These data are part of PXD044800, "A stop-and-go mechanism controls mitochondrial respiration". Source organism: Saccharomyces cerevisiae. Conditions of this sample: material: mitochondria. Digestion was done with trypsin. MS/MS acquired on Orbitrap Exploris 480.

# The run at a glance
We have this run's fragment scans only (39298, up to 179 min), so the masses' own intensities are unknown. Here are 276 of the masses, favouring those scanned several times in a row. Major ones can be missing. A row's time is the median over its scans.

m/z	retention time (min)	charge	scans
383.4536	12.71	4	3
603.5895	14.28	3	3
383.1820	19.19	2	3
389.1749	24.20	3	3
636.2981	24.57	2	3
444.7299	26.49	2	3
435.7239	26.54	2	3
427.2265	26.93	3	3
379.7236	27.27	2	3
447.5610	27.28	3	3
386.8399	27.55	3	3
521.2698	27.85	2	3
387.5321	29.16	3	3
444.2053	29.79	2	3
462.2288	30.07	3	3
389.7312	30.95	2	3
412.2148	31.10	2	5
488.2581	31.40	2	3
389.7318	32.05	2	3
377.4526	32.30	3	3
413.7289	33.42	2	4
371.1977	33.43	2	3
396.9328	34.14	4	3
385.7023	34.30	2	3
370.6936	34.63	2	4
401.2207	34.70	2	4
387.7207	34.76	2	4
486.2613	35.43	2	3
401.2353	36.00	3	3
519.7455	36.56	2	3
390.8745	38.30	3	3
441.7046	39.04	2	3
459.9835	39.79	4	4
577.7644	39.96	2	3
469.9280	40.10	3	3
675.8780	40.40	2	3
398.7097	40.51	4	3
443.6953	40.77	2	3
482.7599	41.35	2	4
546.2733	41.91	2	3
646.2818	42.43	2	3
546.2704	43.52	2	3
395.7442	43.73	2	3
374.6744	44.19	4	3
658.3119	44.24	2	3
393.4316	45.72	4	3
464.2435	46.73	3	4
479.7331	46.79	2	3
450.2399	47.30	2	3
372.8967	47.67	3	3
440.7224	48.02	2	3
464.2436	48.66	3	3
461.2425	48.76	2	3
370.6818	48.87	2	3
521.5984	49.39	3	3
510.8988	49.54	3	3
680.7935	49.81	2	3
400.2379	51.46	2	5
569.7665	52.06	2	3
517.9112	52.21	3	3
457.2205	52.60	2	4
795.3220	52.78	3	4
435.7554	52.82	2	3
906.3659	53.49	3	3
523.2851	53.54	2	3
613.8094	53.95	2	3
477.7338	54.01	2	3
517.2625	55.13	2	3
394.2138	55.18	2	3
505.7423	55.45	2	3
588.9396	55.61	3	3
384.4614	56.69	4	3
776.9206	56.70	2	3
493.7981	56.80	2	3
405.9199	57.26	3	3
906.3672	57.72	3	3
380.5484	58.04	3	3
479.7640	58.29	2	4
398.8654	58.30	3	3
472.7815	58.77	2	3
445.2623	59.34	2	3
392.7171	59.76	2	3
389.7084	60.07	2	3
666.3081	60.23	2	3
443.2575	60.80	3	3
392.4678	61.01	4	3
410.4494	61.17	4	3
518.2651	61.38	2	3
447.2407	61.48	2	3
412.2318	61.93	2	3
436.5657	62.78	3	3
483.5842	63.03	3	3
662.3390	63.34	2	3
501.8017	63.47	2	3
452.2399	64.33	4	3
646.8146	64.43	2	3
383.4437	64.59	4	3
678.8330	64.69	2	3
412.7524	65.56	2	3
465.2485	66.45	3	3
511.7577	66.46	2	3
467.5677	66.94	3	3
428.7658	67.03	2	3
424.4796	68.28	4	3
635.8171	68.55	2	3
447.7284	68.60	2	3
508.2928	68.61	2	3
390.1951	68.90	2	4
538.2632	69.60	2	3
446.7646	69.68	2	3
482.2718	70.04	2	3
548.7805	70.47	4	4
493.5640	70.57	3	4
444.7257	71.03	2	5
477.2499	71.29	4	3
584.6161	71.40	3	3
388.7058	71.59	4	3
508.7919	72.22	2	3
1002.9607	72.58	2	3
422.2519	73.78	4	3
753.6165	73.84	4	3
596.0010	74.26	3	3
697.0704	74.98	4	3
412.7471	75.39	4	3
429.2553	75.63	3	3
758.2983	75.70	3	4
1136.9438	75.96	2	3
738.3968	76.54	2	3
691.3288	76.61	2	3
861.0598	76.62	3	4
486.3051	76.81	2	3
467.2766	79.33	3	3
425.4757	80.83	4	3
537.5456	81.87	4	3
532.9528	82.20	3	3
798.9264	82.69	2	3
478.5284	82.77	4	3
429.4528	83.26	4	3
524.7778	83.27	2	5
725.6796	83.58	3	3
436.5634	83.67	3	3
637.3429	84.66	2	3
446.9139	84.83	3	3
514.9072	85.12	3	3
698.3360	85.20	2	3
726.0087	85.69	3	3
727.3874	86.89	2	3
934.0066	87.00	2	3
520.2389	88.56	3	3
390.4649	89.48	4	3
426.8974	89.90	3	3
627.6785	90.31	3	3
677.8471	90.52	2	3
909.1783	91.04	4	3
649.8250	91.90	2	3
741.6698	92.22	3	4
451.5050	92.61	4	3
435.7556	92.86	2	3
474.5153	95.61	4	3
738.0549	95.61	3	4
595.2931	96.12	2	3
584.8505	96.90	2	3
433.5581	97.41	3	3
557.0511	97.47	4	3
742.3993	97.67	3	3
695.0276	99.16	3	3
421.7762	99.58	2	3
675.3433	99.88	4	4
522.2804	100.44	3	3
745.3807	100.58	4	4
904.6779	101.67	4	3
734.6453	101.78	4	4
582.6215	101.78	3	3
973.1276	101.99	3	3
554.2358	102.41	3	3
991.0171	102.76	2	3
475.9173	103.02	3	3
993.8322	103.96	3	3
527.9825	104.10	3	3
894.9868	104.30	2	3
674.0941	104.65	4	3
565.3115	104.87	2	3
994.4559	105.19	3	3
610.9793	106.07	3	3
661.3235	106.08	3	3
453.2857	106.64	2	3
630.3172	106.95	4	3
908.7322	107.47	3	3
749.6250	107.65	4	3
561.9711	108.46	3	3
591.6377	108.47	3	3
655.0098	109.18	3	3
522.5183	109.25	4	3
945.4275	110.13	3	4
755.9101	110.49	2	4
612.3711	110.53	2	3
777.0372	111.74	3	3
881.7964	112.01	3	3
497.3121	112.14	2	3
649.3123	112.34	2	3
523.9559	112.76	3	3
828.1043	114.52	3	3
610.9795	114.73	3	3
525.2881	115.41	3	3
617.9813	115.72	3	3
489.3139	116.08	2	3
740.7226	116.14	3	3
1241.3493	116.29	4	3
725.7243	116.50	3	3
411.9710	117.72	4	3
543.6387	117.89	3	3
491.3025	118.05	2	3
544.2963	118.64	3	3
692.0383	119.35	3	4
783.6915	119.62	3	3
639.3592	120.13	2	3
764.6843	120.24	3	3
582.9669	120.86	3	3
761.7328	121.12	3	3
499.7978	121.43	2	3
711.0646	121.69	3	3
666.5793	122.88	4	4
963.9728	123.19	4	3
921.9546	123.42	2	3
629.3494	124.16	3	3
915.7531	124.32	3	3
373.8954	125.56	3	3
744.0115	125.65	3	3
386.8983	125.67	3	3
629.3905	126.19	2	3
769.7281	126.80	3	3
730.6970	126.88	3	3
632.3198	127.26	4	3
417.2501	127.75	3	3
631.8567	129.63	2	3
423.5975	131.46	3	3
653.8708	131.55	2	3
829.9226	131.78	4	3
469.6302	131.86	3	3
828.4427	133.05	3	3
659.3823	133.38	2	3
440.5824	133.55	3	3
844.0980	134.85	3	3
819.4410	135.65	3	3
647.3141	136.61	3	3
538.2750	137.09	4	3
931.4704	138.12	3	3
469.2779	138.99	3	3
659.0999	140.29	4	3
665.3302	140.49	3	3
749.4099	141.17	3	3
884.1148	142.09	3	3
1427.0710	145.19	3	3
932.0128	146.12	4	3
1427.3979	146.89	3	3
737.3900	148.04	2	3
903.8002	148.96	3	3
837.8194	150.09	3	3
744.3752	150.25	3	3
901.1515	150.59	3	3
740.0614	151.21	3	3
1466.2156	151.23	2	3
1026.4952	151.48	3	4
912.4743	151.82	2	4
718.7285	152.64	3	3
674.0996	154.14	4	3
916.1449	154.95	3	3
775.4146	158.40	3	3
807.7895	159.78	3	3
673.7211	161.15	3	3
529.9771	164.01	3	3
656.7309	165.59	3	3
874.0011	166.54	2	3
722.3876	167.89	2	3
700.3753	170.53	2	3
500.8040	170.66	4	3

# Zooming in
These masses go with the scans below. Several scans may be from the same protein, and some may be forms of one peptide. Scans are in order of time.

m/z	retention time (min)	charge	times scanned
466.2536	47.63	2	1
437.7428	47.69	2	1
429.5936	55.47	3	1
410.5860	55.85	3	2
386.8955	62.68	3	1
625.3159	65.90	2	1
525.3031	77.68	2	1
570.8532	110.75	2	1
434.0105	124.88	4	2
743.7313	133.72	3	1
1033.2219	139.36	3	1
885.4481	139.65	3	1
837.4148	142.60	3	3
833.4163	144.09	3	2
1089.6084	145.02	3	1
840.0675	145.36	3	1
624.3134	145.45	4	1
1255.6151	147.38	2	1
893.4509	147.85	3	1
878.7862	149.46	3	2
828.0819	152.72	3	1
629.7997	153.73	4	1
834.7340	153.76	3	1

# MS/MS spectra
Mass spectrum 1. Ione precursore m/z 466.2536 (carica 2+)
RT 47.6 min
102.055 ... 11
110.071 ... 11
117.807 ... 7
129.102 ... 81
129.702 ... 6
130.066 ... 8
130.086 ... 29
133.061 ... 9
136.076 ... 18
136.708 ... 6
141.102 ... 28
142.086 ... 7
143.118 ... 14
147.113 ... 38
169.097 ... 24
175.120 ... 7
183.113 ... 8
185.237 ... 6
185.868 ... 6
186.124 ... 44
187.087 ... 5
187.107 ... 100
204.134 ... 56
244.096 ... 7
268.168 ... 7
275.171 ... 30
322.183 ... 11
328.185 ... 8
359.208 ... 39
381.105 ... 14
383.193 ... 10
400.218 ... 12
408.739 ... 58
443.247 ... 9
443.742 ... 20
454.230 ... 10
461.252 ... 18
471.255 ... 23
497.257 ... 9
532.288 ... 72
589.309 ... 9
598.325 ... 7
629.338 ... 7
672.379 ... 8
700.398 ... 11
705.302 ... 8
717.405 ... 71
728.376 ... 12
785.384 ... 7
Best candidate: DVK[+57.0215]AWAGK
Confidence: 75%
Other contenders: another sequence or form - 25%
Peak labels: 147.11: y1+; 204.13: y2+; 275.17: y3+; 461.25: y4+; 532.29: y5+; 717.41: y6+; 359.21: y6++; 408.74: y7++; 400.22: b3+; 471.26: b4+; 728.38: b6+; 785.38: b7+; 129.10: y1-H2O+; 130.09: y1-NH3+; 186.12: y2-H2O+; 383.19: b3-NH3+; 454.23: b4-NH3+; 187.11: a2+

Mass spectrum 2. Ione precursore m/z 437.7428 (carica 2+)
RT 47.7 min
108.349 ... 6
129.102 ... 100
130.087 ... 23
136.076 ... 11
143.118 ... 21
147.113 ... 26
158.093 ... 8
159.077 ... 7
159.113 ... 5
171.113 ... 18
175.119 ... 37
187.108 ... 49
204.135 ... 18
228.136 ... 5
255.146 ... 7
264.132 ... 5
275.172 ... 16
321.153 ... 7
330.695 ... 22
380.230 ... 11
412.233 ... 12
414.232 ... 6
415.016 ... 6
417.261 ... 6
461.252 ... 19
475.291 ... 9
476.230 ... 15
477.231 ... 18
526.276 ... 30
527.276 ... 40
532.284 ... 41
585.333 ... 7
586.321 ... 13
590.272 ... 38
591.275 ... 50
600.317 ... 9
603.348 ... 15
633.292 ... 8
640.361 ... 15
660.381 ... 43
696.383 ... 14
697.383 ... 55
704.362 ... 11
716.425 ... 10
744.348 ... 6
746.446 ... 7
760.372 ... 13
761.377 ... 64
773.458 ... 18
Best candidate: DVKAWAGK
Confidence: 99%
Other contenders: none
Peak labels: 147.11: y1+; 204.14: y2+; 275.17: y3+; 461.25: y4+; 532.28: y5+; 660.38: y6+; 330.70: y6++; 380.23: y7++; 414.23: b4+; 600.32: b5+; 129.10: y1-H2O+; 130.09: y1-NH3+; 187.11: a2+

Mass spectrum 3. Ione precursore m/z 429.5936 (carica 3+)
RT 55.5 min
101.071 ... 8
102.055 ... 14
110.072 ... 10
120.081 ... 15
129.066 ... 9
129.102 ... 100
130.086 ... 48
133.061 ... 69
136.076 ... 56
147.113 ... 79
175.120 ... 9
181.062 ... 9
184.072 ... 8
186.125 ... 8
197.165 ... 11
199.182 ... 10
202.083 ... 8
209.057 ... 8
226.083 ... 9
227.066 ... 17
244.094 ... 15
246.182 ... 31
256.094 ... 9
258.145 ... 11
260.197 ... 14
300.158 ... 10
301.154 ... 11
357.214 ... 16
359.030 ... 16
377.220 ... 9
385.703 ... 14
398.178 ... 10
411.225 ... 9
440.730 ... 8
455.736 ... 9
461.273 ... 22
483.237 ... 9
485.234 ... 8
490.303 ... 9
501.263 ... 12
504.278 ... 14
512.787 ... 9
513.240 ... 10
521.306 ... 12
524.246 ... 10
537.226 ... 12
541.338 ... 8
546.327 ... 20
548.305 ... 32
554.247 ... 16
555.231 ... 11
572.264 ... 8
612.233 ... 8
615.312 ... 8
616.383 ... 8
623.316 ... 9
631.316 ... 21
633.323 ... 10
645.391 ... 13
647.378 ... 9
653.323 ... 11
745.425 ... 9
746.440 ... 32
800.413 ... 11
Best candidate: KIDAITVK[+57.0215]DVK
Confidence: 70%
Other contenders: another sequence or form - 30%
Peak labels: 147.11: y1+; 246.18: y2+; 546.33: y4+; 645.39: y5+; 746.44: y6+; 357.21: b3+; 541.34: b5+; 521.31: b9++; 129.10: y1-H2O+; 130.09: y1-NH3+; 411.23: b4-NH3+; 512.79: b9-NH3++; 300.16: internal IDA

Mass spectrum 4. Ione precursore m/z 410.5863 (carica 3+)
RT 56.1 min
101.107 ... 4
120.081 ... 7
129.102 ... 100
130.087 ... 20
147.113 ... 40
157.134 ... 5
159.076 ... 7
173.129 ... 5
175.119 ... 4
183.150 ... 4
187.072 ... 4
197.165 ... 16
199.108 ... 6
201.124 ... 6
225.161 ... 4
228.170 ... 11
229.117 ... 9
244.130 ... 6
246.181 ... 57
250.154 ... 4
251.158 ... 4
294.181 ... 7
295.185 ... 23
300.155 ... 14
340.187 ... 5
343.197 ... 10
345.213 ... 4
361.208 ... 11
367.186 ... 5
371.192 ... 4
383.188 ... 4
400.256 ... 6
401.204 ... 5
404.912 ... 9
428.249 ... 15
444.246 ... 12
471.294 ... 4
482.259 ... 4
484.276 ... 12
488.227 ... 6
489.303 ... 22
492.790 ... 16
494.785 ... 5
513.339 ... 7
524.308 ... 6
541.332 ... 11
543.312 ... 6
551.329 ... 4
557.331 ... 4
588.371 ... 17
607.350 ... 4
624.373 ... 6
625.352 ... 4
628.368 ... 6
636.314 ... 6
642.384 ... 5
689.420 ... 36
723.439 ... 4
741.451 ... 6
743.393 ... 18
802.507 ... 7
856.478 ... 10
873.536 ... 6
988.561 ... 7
Best candidate: KIDAITVKDVK
Confidence: 99%
Other contenders: none
Peak labels: 147.11: y1+; 246.18: y2+; 361.21: y3+; 489.30: y4+; 588.37: y5+; 689.42: y6+; 345.21: y6++; 802.51: y7+; 873.54: y8+; 988.56: y9+; 494.79: y9++; 551.33: y10++; 428.25: b4+; 541.33: b5+; 642.38: b6+; 741.45: b7+; 492.79: b9++; 129.10: y1-H2O+; 130.09: y1-NH3+; 228.17: y2-H2O+; 343.20: y3-H2O+; 471.29: y4-H2O+; 225.16: b2-NH3+; 340.19: b3-NH3+; 524.31: b5-NH3+; 624.37: b6-H2O+; 625.35: b6-NH3+; 723.44: b7-H2O+; 484.28: b9-NH3++; 101.11: a1+; 400.26: a4+; 513.34: a5+; 404.91: prec-NH3+++; 159.08: internal DA-CO; 173.13: internal TV-CO; 187.07: internal DA; 201.12: internal TV; 229.12: internal ID; 244.13: internal KD; 300.16: internal IDA; 401.20: internal DAIT; 444.25: internal TVKD

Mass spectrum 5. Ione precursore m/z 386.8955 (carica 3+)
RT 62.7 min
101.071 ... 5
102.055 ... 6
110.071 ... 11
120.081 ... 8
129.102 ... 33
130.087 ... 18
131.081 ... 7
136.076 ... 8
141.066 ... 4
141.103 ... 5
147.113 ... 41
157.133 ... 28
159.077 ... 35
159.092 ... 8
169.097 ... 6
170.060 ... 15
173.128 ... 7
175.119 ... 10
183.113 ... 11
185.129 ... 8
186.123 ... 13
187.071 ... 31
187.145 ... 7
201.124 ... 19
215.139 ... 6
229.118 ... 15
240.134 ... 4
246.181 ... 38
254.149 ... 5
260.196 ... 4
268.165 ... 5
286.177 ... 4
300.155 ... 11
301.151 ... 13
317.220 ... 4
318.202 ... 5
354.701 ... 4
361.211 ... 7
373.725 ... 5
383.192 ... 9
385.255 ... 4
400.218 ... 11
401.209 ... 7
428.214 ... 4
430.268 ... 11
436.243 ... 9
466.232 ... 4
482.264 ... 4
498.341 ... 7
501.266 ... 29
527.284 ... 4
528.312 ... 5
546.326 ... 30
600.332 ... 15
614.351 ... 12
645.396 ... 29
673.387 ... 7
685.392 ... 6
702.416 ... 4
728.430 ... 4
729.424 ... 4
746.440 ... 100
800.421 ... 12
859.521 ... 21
Compared with scan 4, the neutral mass is about 71.07 Da lighter. The peaks in common include scan 4's y1+, y2+ and y3+.
Best candidate: IDAITVK[+57.0215]DVK
Confidence: 75%
Other contenders: another sequence or form - 25%
Peak labels: 147.11: y1+; 246.18: y2+; 361.21: y3+; 546.33: y4+; 645.40: y5+; 746.44: y6+; 373.73: y6++; 859.52: y7+; 430.27: y7++; 229.12: b2+; 300.16: b3+; 129.10: y1-H2O+; 130.09: y1-NH3+; 528.31: y4-H2O+; 728.43: y6-H2O+; 729.42: y6-NH3+; 201.12: a2+; 157.13: internal AI-CO; 159.08: internal DA-CO; 185.13: internal AI; 187.07: internal DA; 187.15: internal IT-CO; 215.14: internal IT; 268.17: internal AIT-H2O; 286.18: internal AIT; 301.15: internal K[+57.0215]D; 400.22: internal VK[+57.0215]D; 501.27: internal TVK[+57.0215]D

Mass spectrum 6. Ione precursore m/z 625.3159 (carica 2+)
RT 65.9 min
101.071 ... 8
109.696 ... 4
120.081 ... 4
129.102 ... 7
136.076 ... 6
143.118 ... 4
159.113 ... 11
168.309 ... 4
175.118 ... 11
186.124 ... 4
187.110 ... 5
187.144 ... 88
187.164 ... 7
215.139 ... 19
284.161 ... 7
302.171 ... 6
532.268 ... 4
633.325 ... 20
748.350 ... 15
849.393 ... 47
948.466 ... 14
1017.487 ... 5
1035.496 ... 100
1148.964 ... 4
Best candidate: TISVTDTEVER
Confidence: 99%
Other contenders: none
Peak labels: 175.12: y1+; 532.27: y4+; 633.33: y5+; 748.35: y6+; 849.39: y7+; 948.47: y8+; 1035.50: y9+; 215.14: b2+; 302.17: b3+; 1017.49: y9-H2O+; 284.16: b3-H2O+; 187.14: a2+; 159.11: internal SV-CO; 187.11: internal SV

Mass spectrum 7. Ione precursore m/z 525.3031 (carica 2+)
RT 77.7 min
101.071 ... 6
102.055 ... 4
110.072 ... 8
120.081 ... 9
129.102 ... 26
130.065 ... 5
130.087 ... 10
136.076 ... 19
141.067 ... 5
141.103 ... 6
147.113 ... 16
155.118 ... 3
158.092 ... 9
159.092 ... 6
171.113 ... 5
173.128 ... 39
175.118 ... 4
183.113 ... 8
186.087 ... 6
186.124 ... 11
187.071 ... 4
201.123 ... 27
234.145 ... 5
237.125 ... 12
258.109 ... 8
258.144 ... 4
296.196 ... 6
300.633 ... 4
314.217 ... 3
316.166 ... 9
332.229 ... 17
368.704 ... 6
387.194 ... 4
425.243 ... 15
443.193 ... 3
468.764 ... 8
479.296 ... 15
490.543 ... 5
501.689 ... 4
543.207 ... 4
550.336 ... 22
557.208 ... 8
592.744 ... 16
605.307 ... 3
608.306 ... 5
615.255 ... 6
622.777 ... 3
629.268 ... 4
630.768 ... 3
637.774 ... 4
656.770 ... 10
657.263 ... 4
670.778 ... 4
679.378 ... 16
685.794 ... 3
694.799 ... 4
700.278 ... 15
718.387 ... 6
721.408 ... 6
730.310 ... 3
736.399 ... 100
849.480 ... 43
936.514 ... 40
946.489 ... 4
Best candidate: LSLGEAFK[+57.0215]K
Confidence: 90%
Other contenders: none
Peak labels: 147.11: y1+; 332.23: y2+; 479.30: y3+; 550.34: y4+; 679.38: y5+; 736.40: y6+; 368.70: y6++; 849.48: y7+; 425.24: y7++; 936.51: y8+; 468.76: y8++; 201.12: b2+; 718.39: b7+; 129.10: y1-H2O+; 130.09: y1-NH3+; 314.22: y2-H2O+; 183.11: b2-H2O+; 296.20: b3-H2O+; 173.13: a2+; 171.11: internal LG; 187.07: internal GE; 258.11: internal GEA; 258.14: internal SLG; 102.06: immonium E; 120.08: immonium F

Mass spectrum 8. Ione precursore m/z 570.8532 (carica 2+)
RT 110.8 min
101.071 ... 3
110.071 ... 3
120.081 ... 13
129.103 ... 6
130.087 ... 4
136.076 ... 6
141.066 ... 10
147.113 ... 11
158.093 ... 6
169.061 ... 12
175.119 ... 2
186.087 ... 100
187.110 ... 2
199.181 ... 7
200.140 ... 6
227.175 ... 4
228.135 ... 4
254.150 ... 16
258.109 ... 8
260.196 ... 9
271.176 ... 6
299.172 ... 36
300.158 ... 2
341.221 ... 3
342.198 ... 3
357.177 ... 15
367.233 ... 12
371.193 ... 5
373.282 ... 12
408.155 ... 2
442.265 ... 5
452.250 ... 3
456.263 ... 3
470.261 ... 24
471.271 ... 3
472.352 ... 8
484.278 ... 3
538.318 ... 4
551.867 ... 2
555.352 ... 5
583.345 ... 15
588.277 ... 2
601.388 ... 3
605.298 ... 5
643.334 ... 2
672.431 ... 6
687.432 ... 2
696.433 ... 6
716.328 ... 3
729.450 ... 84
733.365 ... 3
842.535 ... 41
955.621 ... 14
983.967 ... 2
Best candidate: ANLLGAEVLIK
Confidence: 99%
Other contenders: none
Peak labels: 147.11: y1+; 260.20: y2+; 373.28: y3+; 472.35: y4+; 601.39: y5+; 672.43: y6+; 729.45: y7+; 842.54: y8+; 955.62: y9+; 186.09: b2+; 299.17: b3+; 129.10: y1-H2O+; 130.09: y1-NH3+; 169.06: b2-NH3+; 452.25: b5-NH3+; 158.09: a2+; 271.18: a3+; 199.18: internal LL-CO; 200.14: internal NL-CO; 227.18: internal LL; 228.14: internal NL; 258.11: internal GAE; 300.16: internal AEV; 341.22: internal NLL; 357.18: internal GAEV; 371.19: internal LGAE

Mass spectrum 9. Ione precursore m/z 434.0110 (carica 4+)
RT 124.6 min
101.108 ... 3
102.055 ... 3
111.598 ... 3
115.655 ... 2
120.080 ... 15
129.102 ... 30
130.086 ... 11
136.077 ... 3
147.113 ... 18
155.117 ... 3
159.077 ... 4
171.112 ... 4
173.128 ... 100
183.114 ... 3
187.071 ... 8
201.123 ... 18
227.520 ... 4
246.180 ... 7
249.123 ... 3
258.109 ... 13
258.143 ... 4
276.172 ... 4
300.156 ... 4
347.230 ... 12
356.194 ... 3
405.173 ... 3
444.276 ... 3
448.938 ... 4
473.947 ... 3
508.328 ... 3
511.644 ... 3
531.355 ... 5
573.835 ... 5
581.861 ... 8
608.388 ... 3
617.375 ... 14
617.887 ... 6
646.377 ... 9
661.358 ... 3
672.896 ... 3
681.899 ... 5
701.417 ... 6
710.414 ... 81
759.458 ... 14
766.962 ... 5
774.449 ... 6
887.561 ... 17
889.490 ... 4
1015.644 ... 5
Against scan 7, the neutral mass is about 683.42 Da heavier. Shared peaks include that scan's b2+ and y1+. Moved by the same mass, divided by the ion's charge: scan 7's y2+ to 1015.64 (y9+ here), y6++ to 710.41 (y13++ here), y7++ to 766.96 (y14++ here).
Best candidate: LSLGEAFKKIDAITVK
Confidence: 99%
Other contenders: none
Peak labels: 147.11: y1+; 246.18: y2+; 347.23: y3+; 531.36: y5+; 646.38: y6+; 759.46: y7+; 887.56: y8+; 444.28: y8++; 1015.64: y9+; 508.33: y9++; 581.86: y10++; 617.38: y11++; 681.90: y12++; 710.41: y13++; 473.95: y13+++; 766.96: y14++; 511.64: y14+++; 201.12: b2+; 129.10: y1-H2O+; 130.09: y1-NH3+; 608.39: y11-H2O++; 672.90: y12-H2O++; 701.42: y13-H2O++; 183.11: b2-H2O+; 173.13: a2+; 159.08: internal GE-CO; 171.11: internal LG; 187.07: internal GE; 258.11: internal GEA; 258.14: internal SLG; 276.17: internal FK; 300.16: internal LGE; 405.17: internal GEAF; 101.11: immonium K; 102.06: immonium E; 120.08: immonium F

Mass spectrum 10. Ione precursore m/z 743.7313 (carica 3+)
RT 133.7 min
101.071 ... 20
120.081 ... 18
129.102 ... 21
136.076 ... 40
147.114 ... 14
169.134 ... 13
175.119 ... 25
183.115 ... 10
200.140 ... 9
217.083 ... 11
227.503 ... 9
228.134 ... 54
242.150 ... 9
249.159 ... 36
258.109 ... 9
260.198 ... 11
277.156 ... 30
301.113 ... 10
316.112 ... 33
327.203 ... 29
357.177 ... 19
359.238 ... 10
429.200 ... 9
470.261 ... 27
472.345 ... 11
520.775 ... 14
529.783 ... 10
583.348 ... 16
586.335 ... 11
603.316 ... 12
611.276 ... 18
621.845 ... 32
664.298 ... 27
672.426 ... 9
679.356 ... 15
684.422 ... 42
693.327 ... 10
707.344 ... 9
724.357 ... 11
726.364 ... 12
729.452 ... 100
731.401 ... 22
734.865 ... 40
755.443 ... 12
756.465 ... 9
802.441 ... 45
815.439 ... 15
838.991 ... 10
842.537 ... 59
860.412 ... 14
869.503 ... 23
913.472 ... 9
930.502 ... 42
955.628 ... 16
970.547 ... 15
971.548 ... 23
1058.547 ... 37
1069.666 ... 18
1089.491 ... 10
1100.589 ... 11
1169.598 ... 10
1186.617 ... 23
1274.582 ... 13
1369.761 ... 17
Compared with scan 8, this peptide measures about 1088.48 Da heavier. Recurring here: scan 8's y1+, y2+, y4+, y6+, y7+, y8+ and y9+. Moved by the same mass: scan 8's b2+ to 1274.58 (b12+ here).
Best candidate: LYESGNPVNDANLLGAEVLIK
Confidence: 99%
Other contenders: none
Peak labels: 147.11: y1+; 260.20: y2+; 472.35: y4+; 672.43: y6+; 729.45: y7+; 842.54: y8+; 955.63: y9+; 1069.67: y10+; 1369.76: y13+; 1058.55: y20++; 277.16: b2+; 664.30: b6+; 860.41: b8+; 1089.49: b10+; 1274.58: b12+; 129.10: y1-H2O+; 249.16: a2+; 242.15: internal LGA; 258.11: internal GAE; 301.11: internal NDA; 357.18: internal GAEV; 611.28: internal PVNDAN; 136.08: immonium Y

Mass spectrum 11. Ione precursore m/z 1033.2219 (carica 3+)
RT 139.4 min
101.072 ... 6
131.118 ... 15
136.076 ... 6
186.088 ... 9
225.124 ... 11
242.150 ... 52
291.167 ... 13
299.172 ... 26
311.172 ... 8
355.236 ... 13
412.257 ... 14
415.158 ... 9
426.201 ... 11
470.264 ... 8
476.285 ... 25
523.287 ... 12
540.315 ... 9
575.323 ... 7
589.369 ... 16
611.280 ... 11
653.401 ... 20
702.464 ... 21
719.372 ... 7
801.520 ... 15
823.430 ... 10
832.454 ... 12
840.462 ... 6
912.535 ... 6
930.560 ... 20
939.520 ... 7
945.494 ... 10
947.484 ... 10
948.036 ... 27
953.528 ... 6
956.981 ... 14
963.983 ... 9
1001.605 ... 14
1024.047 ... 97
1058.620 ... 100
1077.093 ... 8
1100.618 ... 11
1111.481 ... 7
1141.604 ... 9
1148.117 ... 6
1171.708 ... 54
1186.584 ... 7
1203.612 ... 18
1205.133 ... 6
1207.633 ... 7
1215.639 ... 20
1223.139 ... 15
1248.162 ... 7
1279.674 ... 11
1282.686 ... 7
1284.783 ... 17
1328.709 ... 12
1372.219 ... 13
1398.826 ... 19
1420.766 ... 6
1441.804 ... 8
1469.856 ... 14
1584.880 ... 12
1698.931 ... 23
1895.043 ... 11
Best candidate: LQLGQLYESGNPVNDANLLGAEVLIK[+57.0215]GSK
Confidence: 75%
Other contenders: another sequence or form - 25%
Peak labels: 291.17: y3+; 476.29: y4+; 589.37: y5+; 702.46: y6+; 801.52: y7+; 930.56: y8+; 1001.61: y9+; 1058.62: y10+; 1171.71: y11+; 1284.78: y12+; 1398.83: y13+; 1469.86: y14+; 1584.88: y15+; 1698.93: y16+; 1895.04: y18+; 948.04: y18++; 1077.09: y21++; 1141.60: y22++; 1223.14: y23++; 1279.67: y24++; 1372.22: y26++; 242.15: b2+; 355.24: b3+; 412.26: b4+; 540.32: b5+; 653.40: b6+; 945.49: b8+; 1203.61: b11+; 912.54: y8-H2O+; 939.52: y18-NH3++; 225.12: b2-NH3+; 523.29: b5-NH3+; 1186.58: b11-NH3+; 186.09: internal GQ; 299.17: internal QLG; 311.17: internal NPV; 415.16: internal NDAN; 426.20: internal PVND; 611.28: internal PVNDAN; 101.07: immonium Q; 136.08: immonium Y

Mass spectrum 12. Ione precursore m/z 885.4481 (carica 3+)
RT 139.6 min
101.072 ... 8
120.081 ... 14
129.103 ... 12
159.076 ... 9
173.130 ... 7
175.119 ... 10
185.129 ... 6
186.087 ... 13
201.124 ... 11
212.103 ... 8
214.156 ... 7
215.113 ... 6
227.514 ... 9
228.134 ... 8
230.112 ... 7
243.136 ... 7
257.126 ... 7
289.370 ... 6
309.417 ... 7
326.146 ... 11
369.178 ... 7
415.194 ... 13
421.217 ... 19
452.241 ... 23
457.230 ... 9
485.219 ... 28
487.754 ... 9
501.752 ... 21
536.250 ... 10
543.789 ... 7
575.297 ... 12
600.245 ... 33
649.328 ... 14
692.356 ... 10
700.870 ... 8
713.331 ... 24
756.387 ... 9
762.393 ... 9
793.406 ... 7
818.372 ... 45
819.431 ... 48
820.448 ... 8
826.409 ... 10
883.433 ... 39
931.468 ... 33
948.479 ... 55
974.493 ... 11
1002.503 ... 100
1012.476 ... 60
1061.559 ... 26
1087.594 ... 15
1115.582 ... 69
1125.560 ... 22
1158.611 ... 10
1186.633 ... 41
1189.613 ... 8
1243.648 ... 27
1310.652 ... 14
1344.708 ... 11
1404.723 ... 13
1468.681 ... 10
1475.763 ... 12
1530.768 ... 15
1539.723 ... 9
Best candidate: RLW[+3.9949]DQDIAIAGTGQIEGLLDYM[+15.9949]R
Confidence: 85%
Other contenders: another sequence or form - 15%
Peak labels: 175.12: y1+; 485.22: y3+; 600.25: y4+; 713.33: y5+; 826.41: y6+; 883.43: y7+; 1012.48: y8+; 1125.56: y9+; 1310.65: y11+; 1468.68: y13+; 1539.72: y14+; 575.30: b4+; 818.37: b6+; 931.47: b7+; 1002.50: b8+; 501.75: b8++; 1115.58: b9+; 1186.63: b10+; 1243.65: b11+; 1344.71: b12+; 421.22: y3-CH4SO+; 536.25: y4-CH4SO+; 649.33: y5-CH4SO+; 948.48: y8-CH4SO+; 1061.56: y9-CH4SO+; 1404.72: y13-CH4SO+; 457.23: b7-H2O++; 692.36: b13-H2O++; 756.39: b14-H2O++; 1087.59: a9+; 159.08: internal GT; 185.13: internal IA; 186.09: internal GQ; 212.10: internal AGT-H2O; 230.11: internal AGT; 243.14: internal IE; 101.07: immonium Q

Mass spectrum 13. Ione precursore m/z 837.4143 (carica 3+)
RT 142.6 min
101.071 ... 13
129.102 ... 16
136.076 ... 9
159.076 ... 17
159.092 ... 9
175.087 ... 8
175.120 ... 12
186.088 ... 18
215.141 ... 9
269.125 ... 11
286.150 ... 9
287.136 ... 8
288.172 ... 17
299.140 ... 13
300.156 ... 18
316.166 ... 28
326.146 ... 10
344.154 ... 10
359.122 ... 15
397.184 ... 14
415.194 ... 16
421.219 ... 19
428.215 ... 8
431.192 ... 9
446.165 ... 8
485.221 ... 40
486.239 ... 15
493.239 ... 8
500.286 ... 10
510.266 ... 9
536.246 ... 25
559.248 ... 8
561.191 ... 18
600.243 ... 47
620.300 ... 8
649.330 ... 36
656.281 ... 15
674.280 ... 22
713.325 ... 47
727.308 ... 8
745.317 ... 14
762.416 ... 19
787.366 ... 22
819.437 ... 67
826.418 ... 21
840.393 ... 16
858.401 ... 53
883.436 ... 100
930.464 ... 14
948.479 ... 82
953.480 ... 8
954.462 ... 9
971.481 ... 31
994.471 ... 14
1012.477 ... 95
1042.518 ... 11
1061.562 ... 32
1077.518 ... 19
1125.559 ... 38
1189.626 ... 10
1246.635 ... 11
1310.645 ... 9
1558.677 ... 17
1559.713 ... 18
Relative to scan 12, this peptide measures about 144.10 Da lighter. The peaks in common include scan 12's y3+, y4+, y5+, y6+, y7+, y8+, y9+ and y11+. Moved by the same mass: scan 12's b4+ to 431.19 (b3+ here), b6+ to 674.28 (b5+ here), b7+ to 787.37 (b6+ here), b8+ to 858.40 (b7+ here), b9+ to 971.48 (b8+ here).
Best candidate: LW[+15.9949]DQDIAIAGTGQIEGLLDYM[+15.9949]R
Confidence: 75%
Other contenders: another sequence or form - 25%
Peak labels: 175.12: y1+; 485.22: y3+; 600.24: y4+; 713.33: y5+; 826.42: y6+; 883.44: y7+; 1012.48: y8+; 1125.56: y9+; 1310.65: y11+; 316.17: b2+; 431.19: b3+; 559.25: b4+; 674.28: b5+; 787.37: b6+; 858.40: b7+; 971.48: b8+; 1042.52: b9+; 421.22: y3-CH4SO+; 536.25: y4-CH4SO+; 649.33: y5-CH4SO+; 762.42: y6-CH4SO+; 819.44: y7-CH4SO+; 948.48: y8-CH4SO+; 994.47: y8-H2O+; 1061.56: y9-CH4SO+; 1189.63: y10-CH4SO+; 840.39: b7-H2O+; 953.48: b8-H2O+; 954.46: b8-NH3+; 288.17: a2+; 159.08: internal GT; 186.09: internal GQ; 269.13: internal TGQ-H2O; 287.14: internal TGQ; 300.16: internal DIA; 344.15: internal GTGQ; 359.12: internal DQD; 428.22: internal QDIA; 446.17: internal W[+15.9949]DQ; 101.07: immonium Q; 136.08: immonium Y; 159.09: immonium W

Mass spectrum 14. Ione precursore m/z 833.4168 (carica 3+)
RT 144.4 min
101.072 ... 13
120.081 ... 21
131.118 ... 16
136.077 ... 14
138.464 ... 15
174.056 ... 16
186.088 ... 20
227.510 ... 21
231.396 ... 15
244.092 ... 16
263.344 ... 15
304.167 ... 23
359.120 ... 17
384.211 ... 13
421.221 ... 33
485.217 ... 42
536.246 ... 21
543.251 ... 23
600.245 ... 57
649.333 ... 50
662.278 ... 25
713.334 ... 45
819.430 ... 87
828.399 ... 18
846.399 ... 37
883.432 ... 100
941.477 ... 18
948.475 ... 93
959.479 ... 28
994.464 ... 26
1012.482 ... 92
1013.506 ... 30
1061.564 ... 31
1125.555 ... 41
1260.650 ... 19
Best candidate: LW[+3.9949]DQDIAIAGTGQIEGLLDYM[+15.9949]R
Confidence: 40%
Other contenders: another sequence or form - 60%
Peak labels: 485.22: y3+; 600.25: y4+; 713.33: y5+; 883.43: y7+; 1012.48: y8+; 1125.56: y9+; 304.17: b2+; 662.28: b5+; 846.40: b7+; 959.48: b8+; 421.22: y3-CH4SO+; 536.25: y4-CH4SO+; 649.33: y5-CH4SO+; 819.43: y7-CH4SO+; 948.48: y8-CH4SO+; 994.46: y8-H2O+; 1061.56: y9-CH4SO+; 828.40: b7-H2O+; 941.48: b8-H2O+; 1013.51: b9-NH3+; 186.09: internal GQ; 244.09: internal DQ; 359.12: internal DQD; 101.07: immonium Q; 136.08: immonium Y

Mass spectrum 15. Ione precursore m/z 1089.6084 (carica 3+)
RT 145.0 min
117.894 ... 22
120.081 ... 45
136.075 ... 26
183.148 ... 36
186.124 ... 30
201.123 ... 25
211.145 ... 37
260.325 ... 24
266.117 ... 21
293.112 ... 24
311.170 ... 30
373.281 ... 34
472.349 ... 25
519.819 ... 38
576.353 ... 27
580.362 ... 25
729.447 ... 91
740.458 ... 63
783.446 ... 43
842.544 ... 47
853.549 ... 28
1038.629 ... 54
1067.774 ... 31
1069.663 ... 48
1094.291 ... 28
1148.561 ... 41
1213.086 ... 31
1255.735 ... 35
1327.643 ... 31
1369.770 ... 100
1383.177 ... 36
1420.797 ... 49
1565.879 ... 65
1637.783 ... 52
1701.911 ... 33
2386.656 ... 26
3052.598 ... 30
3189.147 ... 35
Best candidate: SLLK[+57.0215]LQLGQLYESGNPVNDANLLGAEVLIK
Confidence: 35%
Other contenders: another sequence or form - 65%
Peak labels: 373.28: y3+; 472.35: y4+; 729.45: y7+; 842.54: y8+; 1069.66: y10+; 1255.74: y12+; 1369.77: y13+; 1565.88: y15+; 783.45: y15++; 201.12: b2+; 740.46: b6+; 853.55: b7+; 1038.63: b9+; 519.82: b9++; 576.35: b10++; 1701.91: b15+; 293.11: internal YE; 311.17: internal NPV; 136.08: immonium Y

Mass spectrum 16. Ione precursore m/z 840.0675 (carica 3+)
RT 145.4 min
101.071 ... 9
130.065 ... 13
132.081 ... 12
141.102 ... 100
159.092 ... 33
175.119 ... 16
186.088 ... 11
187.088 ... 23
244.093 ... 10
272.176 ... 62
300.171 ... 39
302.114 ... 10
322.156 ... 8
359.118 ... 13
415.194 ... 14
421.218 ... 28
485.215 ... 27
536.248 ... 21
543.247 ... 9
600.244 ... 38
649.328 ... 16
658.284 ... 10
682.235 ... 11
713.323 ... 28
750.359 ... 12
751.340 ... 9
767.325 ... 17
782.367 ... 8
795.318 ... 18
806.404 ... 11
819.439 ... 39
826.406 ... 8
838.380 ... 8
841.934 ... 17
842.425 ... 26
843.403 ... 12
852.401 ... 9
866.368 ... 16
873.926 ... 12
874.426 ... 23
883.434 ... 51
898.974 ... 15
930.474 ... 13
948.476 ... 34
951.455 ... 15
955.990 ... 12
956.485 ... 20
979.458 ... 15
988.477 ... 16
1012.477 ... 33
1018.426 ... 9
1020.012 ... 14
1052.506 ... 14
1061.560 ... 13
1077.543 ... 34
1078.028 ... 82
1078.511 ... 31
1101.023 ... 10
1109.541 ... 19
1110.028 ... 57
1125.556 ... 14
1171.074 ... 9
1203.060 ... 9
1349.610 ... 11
Best candidate: none found

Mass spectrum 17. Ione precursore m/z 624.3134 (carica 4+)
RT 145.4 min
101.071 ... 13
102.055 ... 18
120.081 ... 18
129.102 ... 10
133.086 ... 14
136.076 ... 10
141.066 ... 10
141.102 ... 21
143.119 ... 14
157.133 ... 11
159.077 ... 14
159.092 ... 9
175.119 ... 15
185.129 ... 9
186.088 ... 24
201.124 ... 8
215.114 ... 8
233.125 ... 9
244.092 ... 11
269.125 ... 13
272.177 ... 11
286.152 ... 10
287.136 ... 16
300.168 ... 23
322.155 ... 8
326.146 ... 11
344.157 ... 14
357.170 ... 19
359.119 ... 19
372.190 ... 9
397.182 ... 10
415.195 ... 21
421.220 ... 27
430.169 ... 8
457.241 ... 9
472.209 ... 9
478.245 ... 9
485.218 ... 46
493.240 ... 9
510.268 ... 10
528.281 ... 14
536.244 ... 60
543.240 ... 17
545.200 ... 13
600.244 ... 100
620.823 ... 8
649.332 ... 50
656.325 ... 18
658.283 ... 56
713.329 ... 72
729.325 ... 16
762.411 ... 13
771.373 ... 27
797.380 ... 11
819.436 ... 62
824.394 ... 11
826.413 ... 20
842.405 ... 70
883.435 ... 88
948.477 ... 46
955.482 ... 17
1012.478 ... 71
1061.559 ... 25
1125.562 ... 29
Compared with scan 12, the neutral mass is about 160.10 Da lighter. Recurring here: that scan's y1+, y3+, y4+, y5+, y6+, y7+, y8+ and y9+. Moved by the same mass: scan 12's b4+ to 415.20 (b3+ here), b6+ to 658.28 (b5+ here), b7+ to 771.37 (b6+ here), b8+ to 842.41 (b7+ here), b9+ to 955.48 (b8+ here).
Best candidate: LWDQDIAIAGTGQIEGLLDYM[+15.9949]R
Confidence: 99%
Other contenders: none
Peak labels: 175.12: y1+; 322.16: y2+; 485.22: y3+; 600.24: y4+; 713.33: y5+; 357.17: y5++; 826.41: y6+; 883.44: y7+; 1012.48: y8+; 1125.56: y9+; 300.17: b2+; 415.20: b3+; 658.28: b5+; 771.37: b6+; 842.41: b7+; 955.48: b8+; 421.22: y3-CH4SO+; 536.24: y4-CH4SO+; 649.33: y5-CH4SO+; 762.41: y6-CH4SO+; 819.44: y7-CH4SO+; 948.48: y8-CH4SO+; 1061.56: y9-CH4SO+; 824.39: b7-H2O+; 272.18: a2+; 141.07: internal GT-H2O; 157.13: internal IA-CO; 159.08: internal GT; 185.13: internal IA; 186.09: internal GQ; 244.09: internal DQ; 269.13: internal TGQ-H2O; 287.14: internal TGQ; 344.16: internal GTGQ; 359.12: internal DQD; 430.17: internal WDQ; 545.20: internal WDQD; 101.07: immonium Q; 102.06: immonium E; 136.08: immonium Y; 159.09: immonium W

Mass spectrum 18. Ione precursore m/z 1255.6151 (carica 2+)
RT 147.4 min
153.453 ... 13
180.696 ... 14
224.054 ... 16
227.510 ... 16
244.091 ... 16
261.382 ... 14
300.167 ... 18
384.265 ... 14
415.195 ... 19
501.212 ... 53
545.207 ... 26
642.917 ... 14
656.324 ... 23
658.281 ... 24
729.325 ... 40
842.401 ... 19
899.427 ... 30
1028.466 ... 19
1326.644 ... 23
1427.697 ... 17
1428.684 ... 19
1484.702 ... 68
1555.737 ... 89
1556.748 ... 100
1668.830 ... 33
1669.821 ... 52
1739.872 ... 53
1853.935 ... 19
Against scan 17, this peptide measures about 15.99 Da heavier. Shared peaks include scan 17's b2+, b3+, b5+ and b7+. Shifted by that mass: that scan's y3+ to 501.21, y5+ to 729.33, y7+ to 899.43, y8+ to 1028.47.
Best candidate: LWDQDIAIAGTGQIEGLLDYM[+31.9898]R
Confidence: 85%
Other contenders: another sequence or form - 15%
Peak labels: 501.21: y3+; 729.33: y5+; 899.43: y7+; 1028.47: y8+; 1326.64: y11+; 1427.70: y12+; 1484.70: y13+; 1555.74: y14+; 1739.87: y16+; 300.17: b2+; 415.20: b3+; 658.28: b5+; 842.40: b7+; 1668.83: b16+; 244.09: internal DQ; 1556.75: y14+ iso1; 1669.82: b16+ iso1

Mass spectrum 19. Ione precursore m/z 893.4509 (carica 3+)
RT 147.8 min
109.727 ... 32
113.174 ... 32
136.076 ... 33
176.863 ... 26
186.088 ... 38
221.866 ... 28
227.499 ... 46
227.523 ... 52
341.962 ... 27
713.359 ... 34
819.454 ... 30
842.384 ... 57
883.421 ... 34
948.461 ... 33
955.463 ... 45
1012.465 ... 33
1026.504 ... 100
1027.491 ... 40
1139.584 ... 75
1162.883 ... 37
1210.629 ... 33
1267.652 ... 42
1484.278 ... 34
Best candidate: unknown

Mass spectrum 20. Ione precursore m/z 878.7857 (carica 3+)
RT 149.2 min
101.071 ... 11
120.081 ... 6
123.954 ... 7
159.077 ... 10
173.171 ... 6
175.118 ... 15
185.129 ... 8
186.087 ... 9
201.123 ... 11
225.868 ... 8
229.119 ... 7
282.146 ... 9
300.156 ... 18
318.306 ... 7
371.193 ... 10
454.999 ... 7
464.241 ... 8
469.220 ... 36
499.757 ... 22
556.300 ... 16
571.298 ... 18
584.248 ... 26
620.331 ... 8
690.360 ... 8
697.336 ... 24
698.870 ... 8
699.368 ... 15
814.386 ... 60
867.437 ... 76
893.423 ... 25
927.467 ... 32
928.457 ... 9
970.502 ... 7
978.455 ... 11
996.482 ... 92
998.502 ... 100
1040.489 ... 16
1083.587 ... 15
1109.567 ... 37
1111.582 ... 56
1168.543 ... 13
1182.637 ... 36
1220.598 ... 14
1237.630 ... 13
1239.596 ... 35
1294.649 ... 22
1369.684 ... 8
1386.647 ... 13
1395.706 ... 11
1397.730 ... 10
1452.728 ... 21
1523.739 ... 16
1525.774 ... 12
Best candidate: RLWDQDIAIAGTGQIEGLLDYMR
Confidence: 99%
Other contenders: none
Peak labels: 175.12: y1+; 469.22: y3+; 584.25: y4+; 697.34: y5+; 867.44: y7+; 996.48: y8+; 1109.57: y9+; 1237.63: y10+; 1294.65: y11+; 1395.71: y12+; 1452.73: y13+; 1523.74: y14+; 1239.60: y22++; 571.30: b4+; 699.37: b5+; 814.39: b6+; 927.47: b7+; 464.24: b7++; 998.50: b8+; 499.76: b8++; 1111.58: b9+; 556.30: b9++; 1182.64: b10+; 620.33: b11++; 1397.73: b13+; 1525.77: b14+; 978.46: y8-H2O+; 1220.60: y10-NH3+; 690.36: b13-H2O++; 159.08: internal GT; 185.13: internal IA; 186.09: internal GQ; 201.12: internal DI-CO; 229.12: internal DI; 300.16: internal DIA; 371.19: internal QIE; 101.07: immonium Q

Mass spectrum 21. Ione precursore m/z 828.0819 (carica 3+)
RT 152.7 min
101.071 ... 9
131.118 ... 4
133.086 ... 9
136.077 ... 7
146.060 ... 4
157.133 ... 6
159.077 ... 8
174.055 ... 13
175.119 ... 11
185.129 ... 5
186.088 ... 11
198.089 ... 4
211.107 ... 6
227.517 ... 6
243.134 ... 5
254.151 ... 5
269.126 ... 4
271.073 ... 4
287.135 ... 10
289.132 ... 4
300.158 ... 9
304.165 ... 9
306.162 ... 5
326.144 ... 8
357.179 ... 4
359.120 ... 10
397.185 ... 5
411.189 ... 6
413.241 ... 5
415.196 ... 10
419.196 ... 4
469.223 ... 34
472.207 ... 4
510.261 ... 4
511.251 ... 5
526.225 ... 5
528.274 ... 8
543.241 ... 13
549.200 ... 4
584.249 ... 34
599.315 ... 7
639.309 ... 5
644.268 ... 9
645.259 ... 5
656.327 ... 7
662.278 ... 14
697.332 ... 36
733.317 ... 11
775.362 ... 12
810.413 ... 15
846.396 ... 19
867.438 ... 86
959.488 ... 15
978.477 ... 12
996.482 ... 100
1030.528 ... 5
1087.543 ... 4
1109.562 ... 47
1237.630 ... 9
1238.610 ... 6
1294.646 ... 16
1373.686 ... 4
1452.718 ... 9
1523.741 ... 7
Against scan 20, this peptide measures about 152.11 Da lighter. The peaks in common include that scan's y5+, y7+, y8+, y9+, y10+, y11+, y13+ and y14+. Moved by the same mass: scan 20's b4+ to 419.20 (b3+ here), b6+ to 662.28 (b5+ here), b7+ to 775.36 (b6+ here), b8+ to 846.40 (b7+ here), b9+ to 959.49 (b8+ here).
Best candidate: LW[+3.9949]DQDIAIAGTGQIEGLLDYMR
Confidence: 85%
Other contenders: another sequence or form - 15%
Peak labels: 175.12: y1+; 306.16: y2+; 469.22: y3+; 584.25: y4+; 697.33: y5+; 810.41: y6+; 867.44: y7+; 996.48: y8+; 1109.56: y9+; 1237.63: y10+; 1294.65: y11+; 1452.72: y13+; 1523.74: y14+; 304.17: b2+; 419.20: b3+; 662.28: b5+; 775.36: b6+; 846.40: b7+; 959.49: b8+; 1030.53: b9+; 1087.54: b10+; 1373.69: b13+; 289.13: y2-NH3+; 978.48: y8-H2O+; 639.31: y11-NH3++; 644.27: b5-H2O+; 645.26: b5-NH3+; 157.13: internal IA-CO; 159.08: internal GT; 185.13: internal IA; 186.09: internal GQ; 243.13: internal IE; 269.13: internal TGQ-H2O; 287.14: internal TGQ; 300.16: internal DIA; 357.18: internal QDI; 359.12: internal DQD; 413.24: internal DIAI; 472.21: internal DQDI; 101.07: immonium Q; 136.08: immonium Y

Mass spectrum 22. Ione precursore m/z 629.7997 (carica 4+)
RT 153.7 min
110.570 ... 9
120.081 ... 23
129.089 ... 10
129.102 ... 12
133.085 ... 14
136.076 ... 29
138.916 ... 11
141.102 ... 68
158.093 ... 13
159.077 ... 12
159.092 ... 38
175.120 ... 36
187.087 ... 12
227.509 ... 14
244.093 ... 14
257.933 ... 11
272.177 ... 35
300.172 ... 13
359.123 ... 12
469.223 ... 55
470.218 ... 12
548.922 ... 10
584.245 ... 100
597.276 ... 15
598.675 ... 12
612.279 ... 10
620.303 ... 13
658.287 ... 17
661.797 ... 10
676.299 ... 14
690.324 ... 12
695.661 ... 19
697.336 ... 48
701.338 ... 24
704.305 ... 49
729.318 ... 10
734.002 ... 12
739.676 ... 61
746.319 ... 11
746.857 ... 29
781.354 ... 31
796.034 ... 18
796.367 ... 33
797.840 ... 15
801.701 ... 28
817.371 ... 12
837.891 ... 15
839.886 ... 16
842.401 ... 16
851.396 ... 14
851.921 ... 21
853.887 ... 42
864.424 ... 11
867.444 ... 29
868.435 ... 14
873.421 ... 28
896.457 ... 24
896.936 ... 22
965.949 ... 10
Best candidate: LWDQDIAIAGTGQIEGLLDYMR, carrying a calcium ion in place of two protons (+37.947 Da) at an undetermined site
Confidence: 40%
Other contenders: another sequence or form - 60%
Peak labels: 175.12: y1+; 469.22: y3+; 584.25: y4+; 697.34: y5+; 867.44: y7+; 781.35: y14++; 837.89: y15++; 873.42: y16++; 300.17: b2+; 658.29: b5+; 842.40: b7+; 158.09: y1-NH3+; 864.42: y16-H2O++; 272.18: a2+; 359.12: internal DQD; 136.08: immonium Y; 159.09: immonium W

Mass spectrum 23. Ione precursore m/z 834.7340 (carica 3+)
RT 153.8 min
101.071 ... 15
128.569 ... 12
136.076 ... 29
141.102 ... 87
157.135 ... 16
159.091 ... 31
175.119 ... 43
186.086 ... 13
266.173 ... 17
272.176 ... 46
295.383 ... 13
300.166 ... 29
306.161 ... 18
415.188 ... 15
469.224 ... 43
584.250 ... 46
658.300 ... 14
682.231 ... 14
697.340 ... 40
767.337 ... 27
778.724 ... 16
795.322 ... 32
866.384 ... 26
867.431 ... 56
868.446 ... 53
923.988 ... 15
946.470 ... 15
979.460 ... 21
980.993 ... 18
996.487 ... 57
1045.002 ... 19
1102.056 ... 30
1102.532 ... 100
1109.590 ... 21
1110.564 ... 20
Compared with scan 21, the neutral mass is about 19.96 Da heavier. Shared peaks include scan 21's y1+, y2+, y3+, y4+, y5+, y7+ and y8+. Moved by the same mass: scan 21's b5+ to 682.23, b6+ to 795.32, b8+ to 979.46.
Best candidate: LWDQDIAIAGTGQIEGLLDYMR with an aluminium ion in place of three protons (+23.958 Da) (unlocalised)
Confidence: 90%
Other contenders: none
Peak labels: 175.12: y1+; 306.16: y2+; 469.22: y3+; 584.25: y4+; 697.34: y5+; 867.43: y7+; 996.49: y8+; 300.17: b2+; 682.23: b5+; 795.32: b6+; 979.46: b8+; 272.18: a2+; 186.09: internal GQ; 101.07: immonium Q; 136.08: immonium Y; 159.09: immonium W

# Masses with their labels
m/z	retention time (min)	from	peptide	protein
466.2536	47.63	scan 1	DVK[+57.0215]AWAGK (uncertain)	COR1, if the peptide is right
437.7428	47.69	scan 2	DVKAWAGK	COR1
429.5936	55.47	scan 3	KIDAITVK[+57.0215]DVK (uncertain)	COR1, if the peptide is right
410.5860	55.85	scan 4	KIDAITVKDVK	COR1
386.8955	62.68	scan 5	IDAITVK[+57.0215]DVK (uncertain)	COR1, if the peptide is right
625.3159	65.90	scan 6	TISVTDTEVER	COR1
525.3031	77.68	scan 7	LSLGEAFK[+57.0215]K	COR1
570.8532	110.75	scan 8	ANLLGAEVLIK	COR1
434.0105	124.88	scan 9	LSLGEAFKKIDAITVK	COR1
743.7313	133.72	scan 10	LYESGNPVNDANLLGAEVLIK	COR1
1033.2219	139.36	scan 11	LQLGQLYESGNPVNDANLLGAEVLIK[+57.0215]GSK (uncertain)	COR1, if the peptide is right
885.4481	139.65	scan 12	RLW[+3.9949]DQDIAIAGTGQIEGLLDYM[+15.9949]R	COR1
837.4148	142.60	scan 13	LW[+15.9949]DQDIAIAGTGQIEGLLDYM[+15.9949]R (uncertain)	COR1, if the peptide is right
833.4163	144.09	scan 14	LW[+3.9949]DQDIAIAGTGQIEGLLDYM[+15.9949]R (only a guess)	COR1, if the peptide is right
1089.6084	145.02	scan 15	SLLK[+57.0215]LQLGQLYESGNPVNDANLLGAEVLIK (only a guess)	COR1, if the peptide is right
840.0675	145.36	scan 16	unassigned	-
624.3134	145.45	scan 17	LWDQDIAIAGTGQIEGLLDYM[+15.9949]R	COR1
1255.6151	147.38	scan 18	LWDQDIAIAGTGQIEGLLDYM[+31.9898]R	COR1
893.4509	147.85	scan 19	unassigned	-
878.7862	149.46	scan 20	RLWDQDIAIAGTGQIEGLLDYMR	COR1
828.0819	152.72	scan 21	LW[+3.9949]DQDIAIAGTGQIEGLLDYMR	COR1
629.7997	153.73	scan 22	LWDQDIAIAGTGQIEGLLDYMR with a calcium ion in place of two protons (+37.947 Da) (unlocalised) (only a guess)	COR1, if the peptide is right
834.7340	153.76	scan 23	LWDQDIAIAGTGQIEGLLDYMR with an aluminium ion in place of three protons (+23.958 Da); the site is not settled	COR1

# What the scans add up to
- Scans 2, 4, 6, 7, 8, 9, 10, 12, 17, 18, 20, 21 and 23: 9 peptides of Cytochrome b-c1 complex subunit 1, mitochondrial (COR1, P07256). These scans cover residues 355-365, 377-397 and 401-447 of its 457 residues. Scans 1, 3, 5, 11, 13, 14, 15 and 22 may belong here too.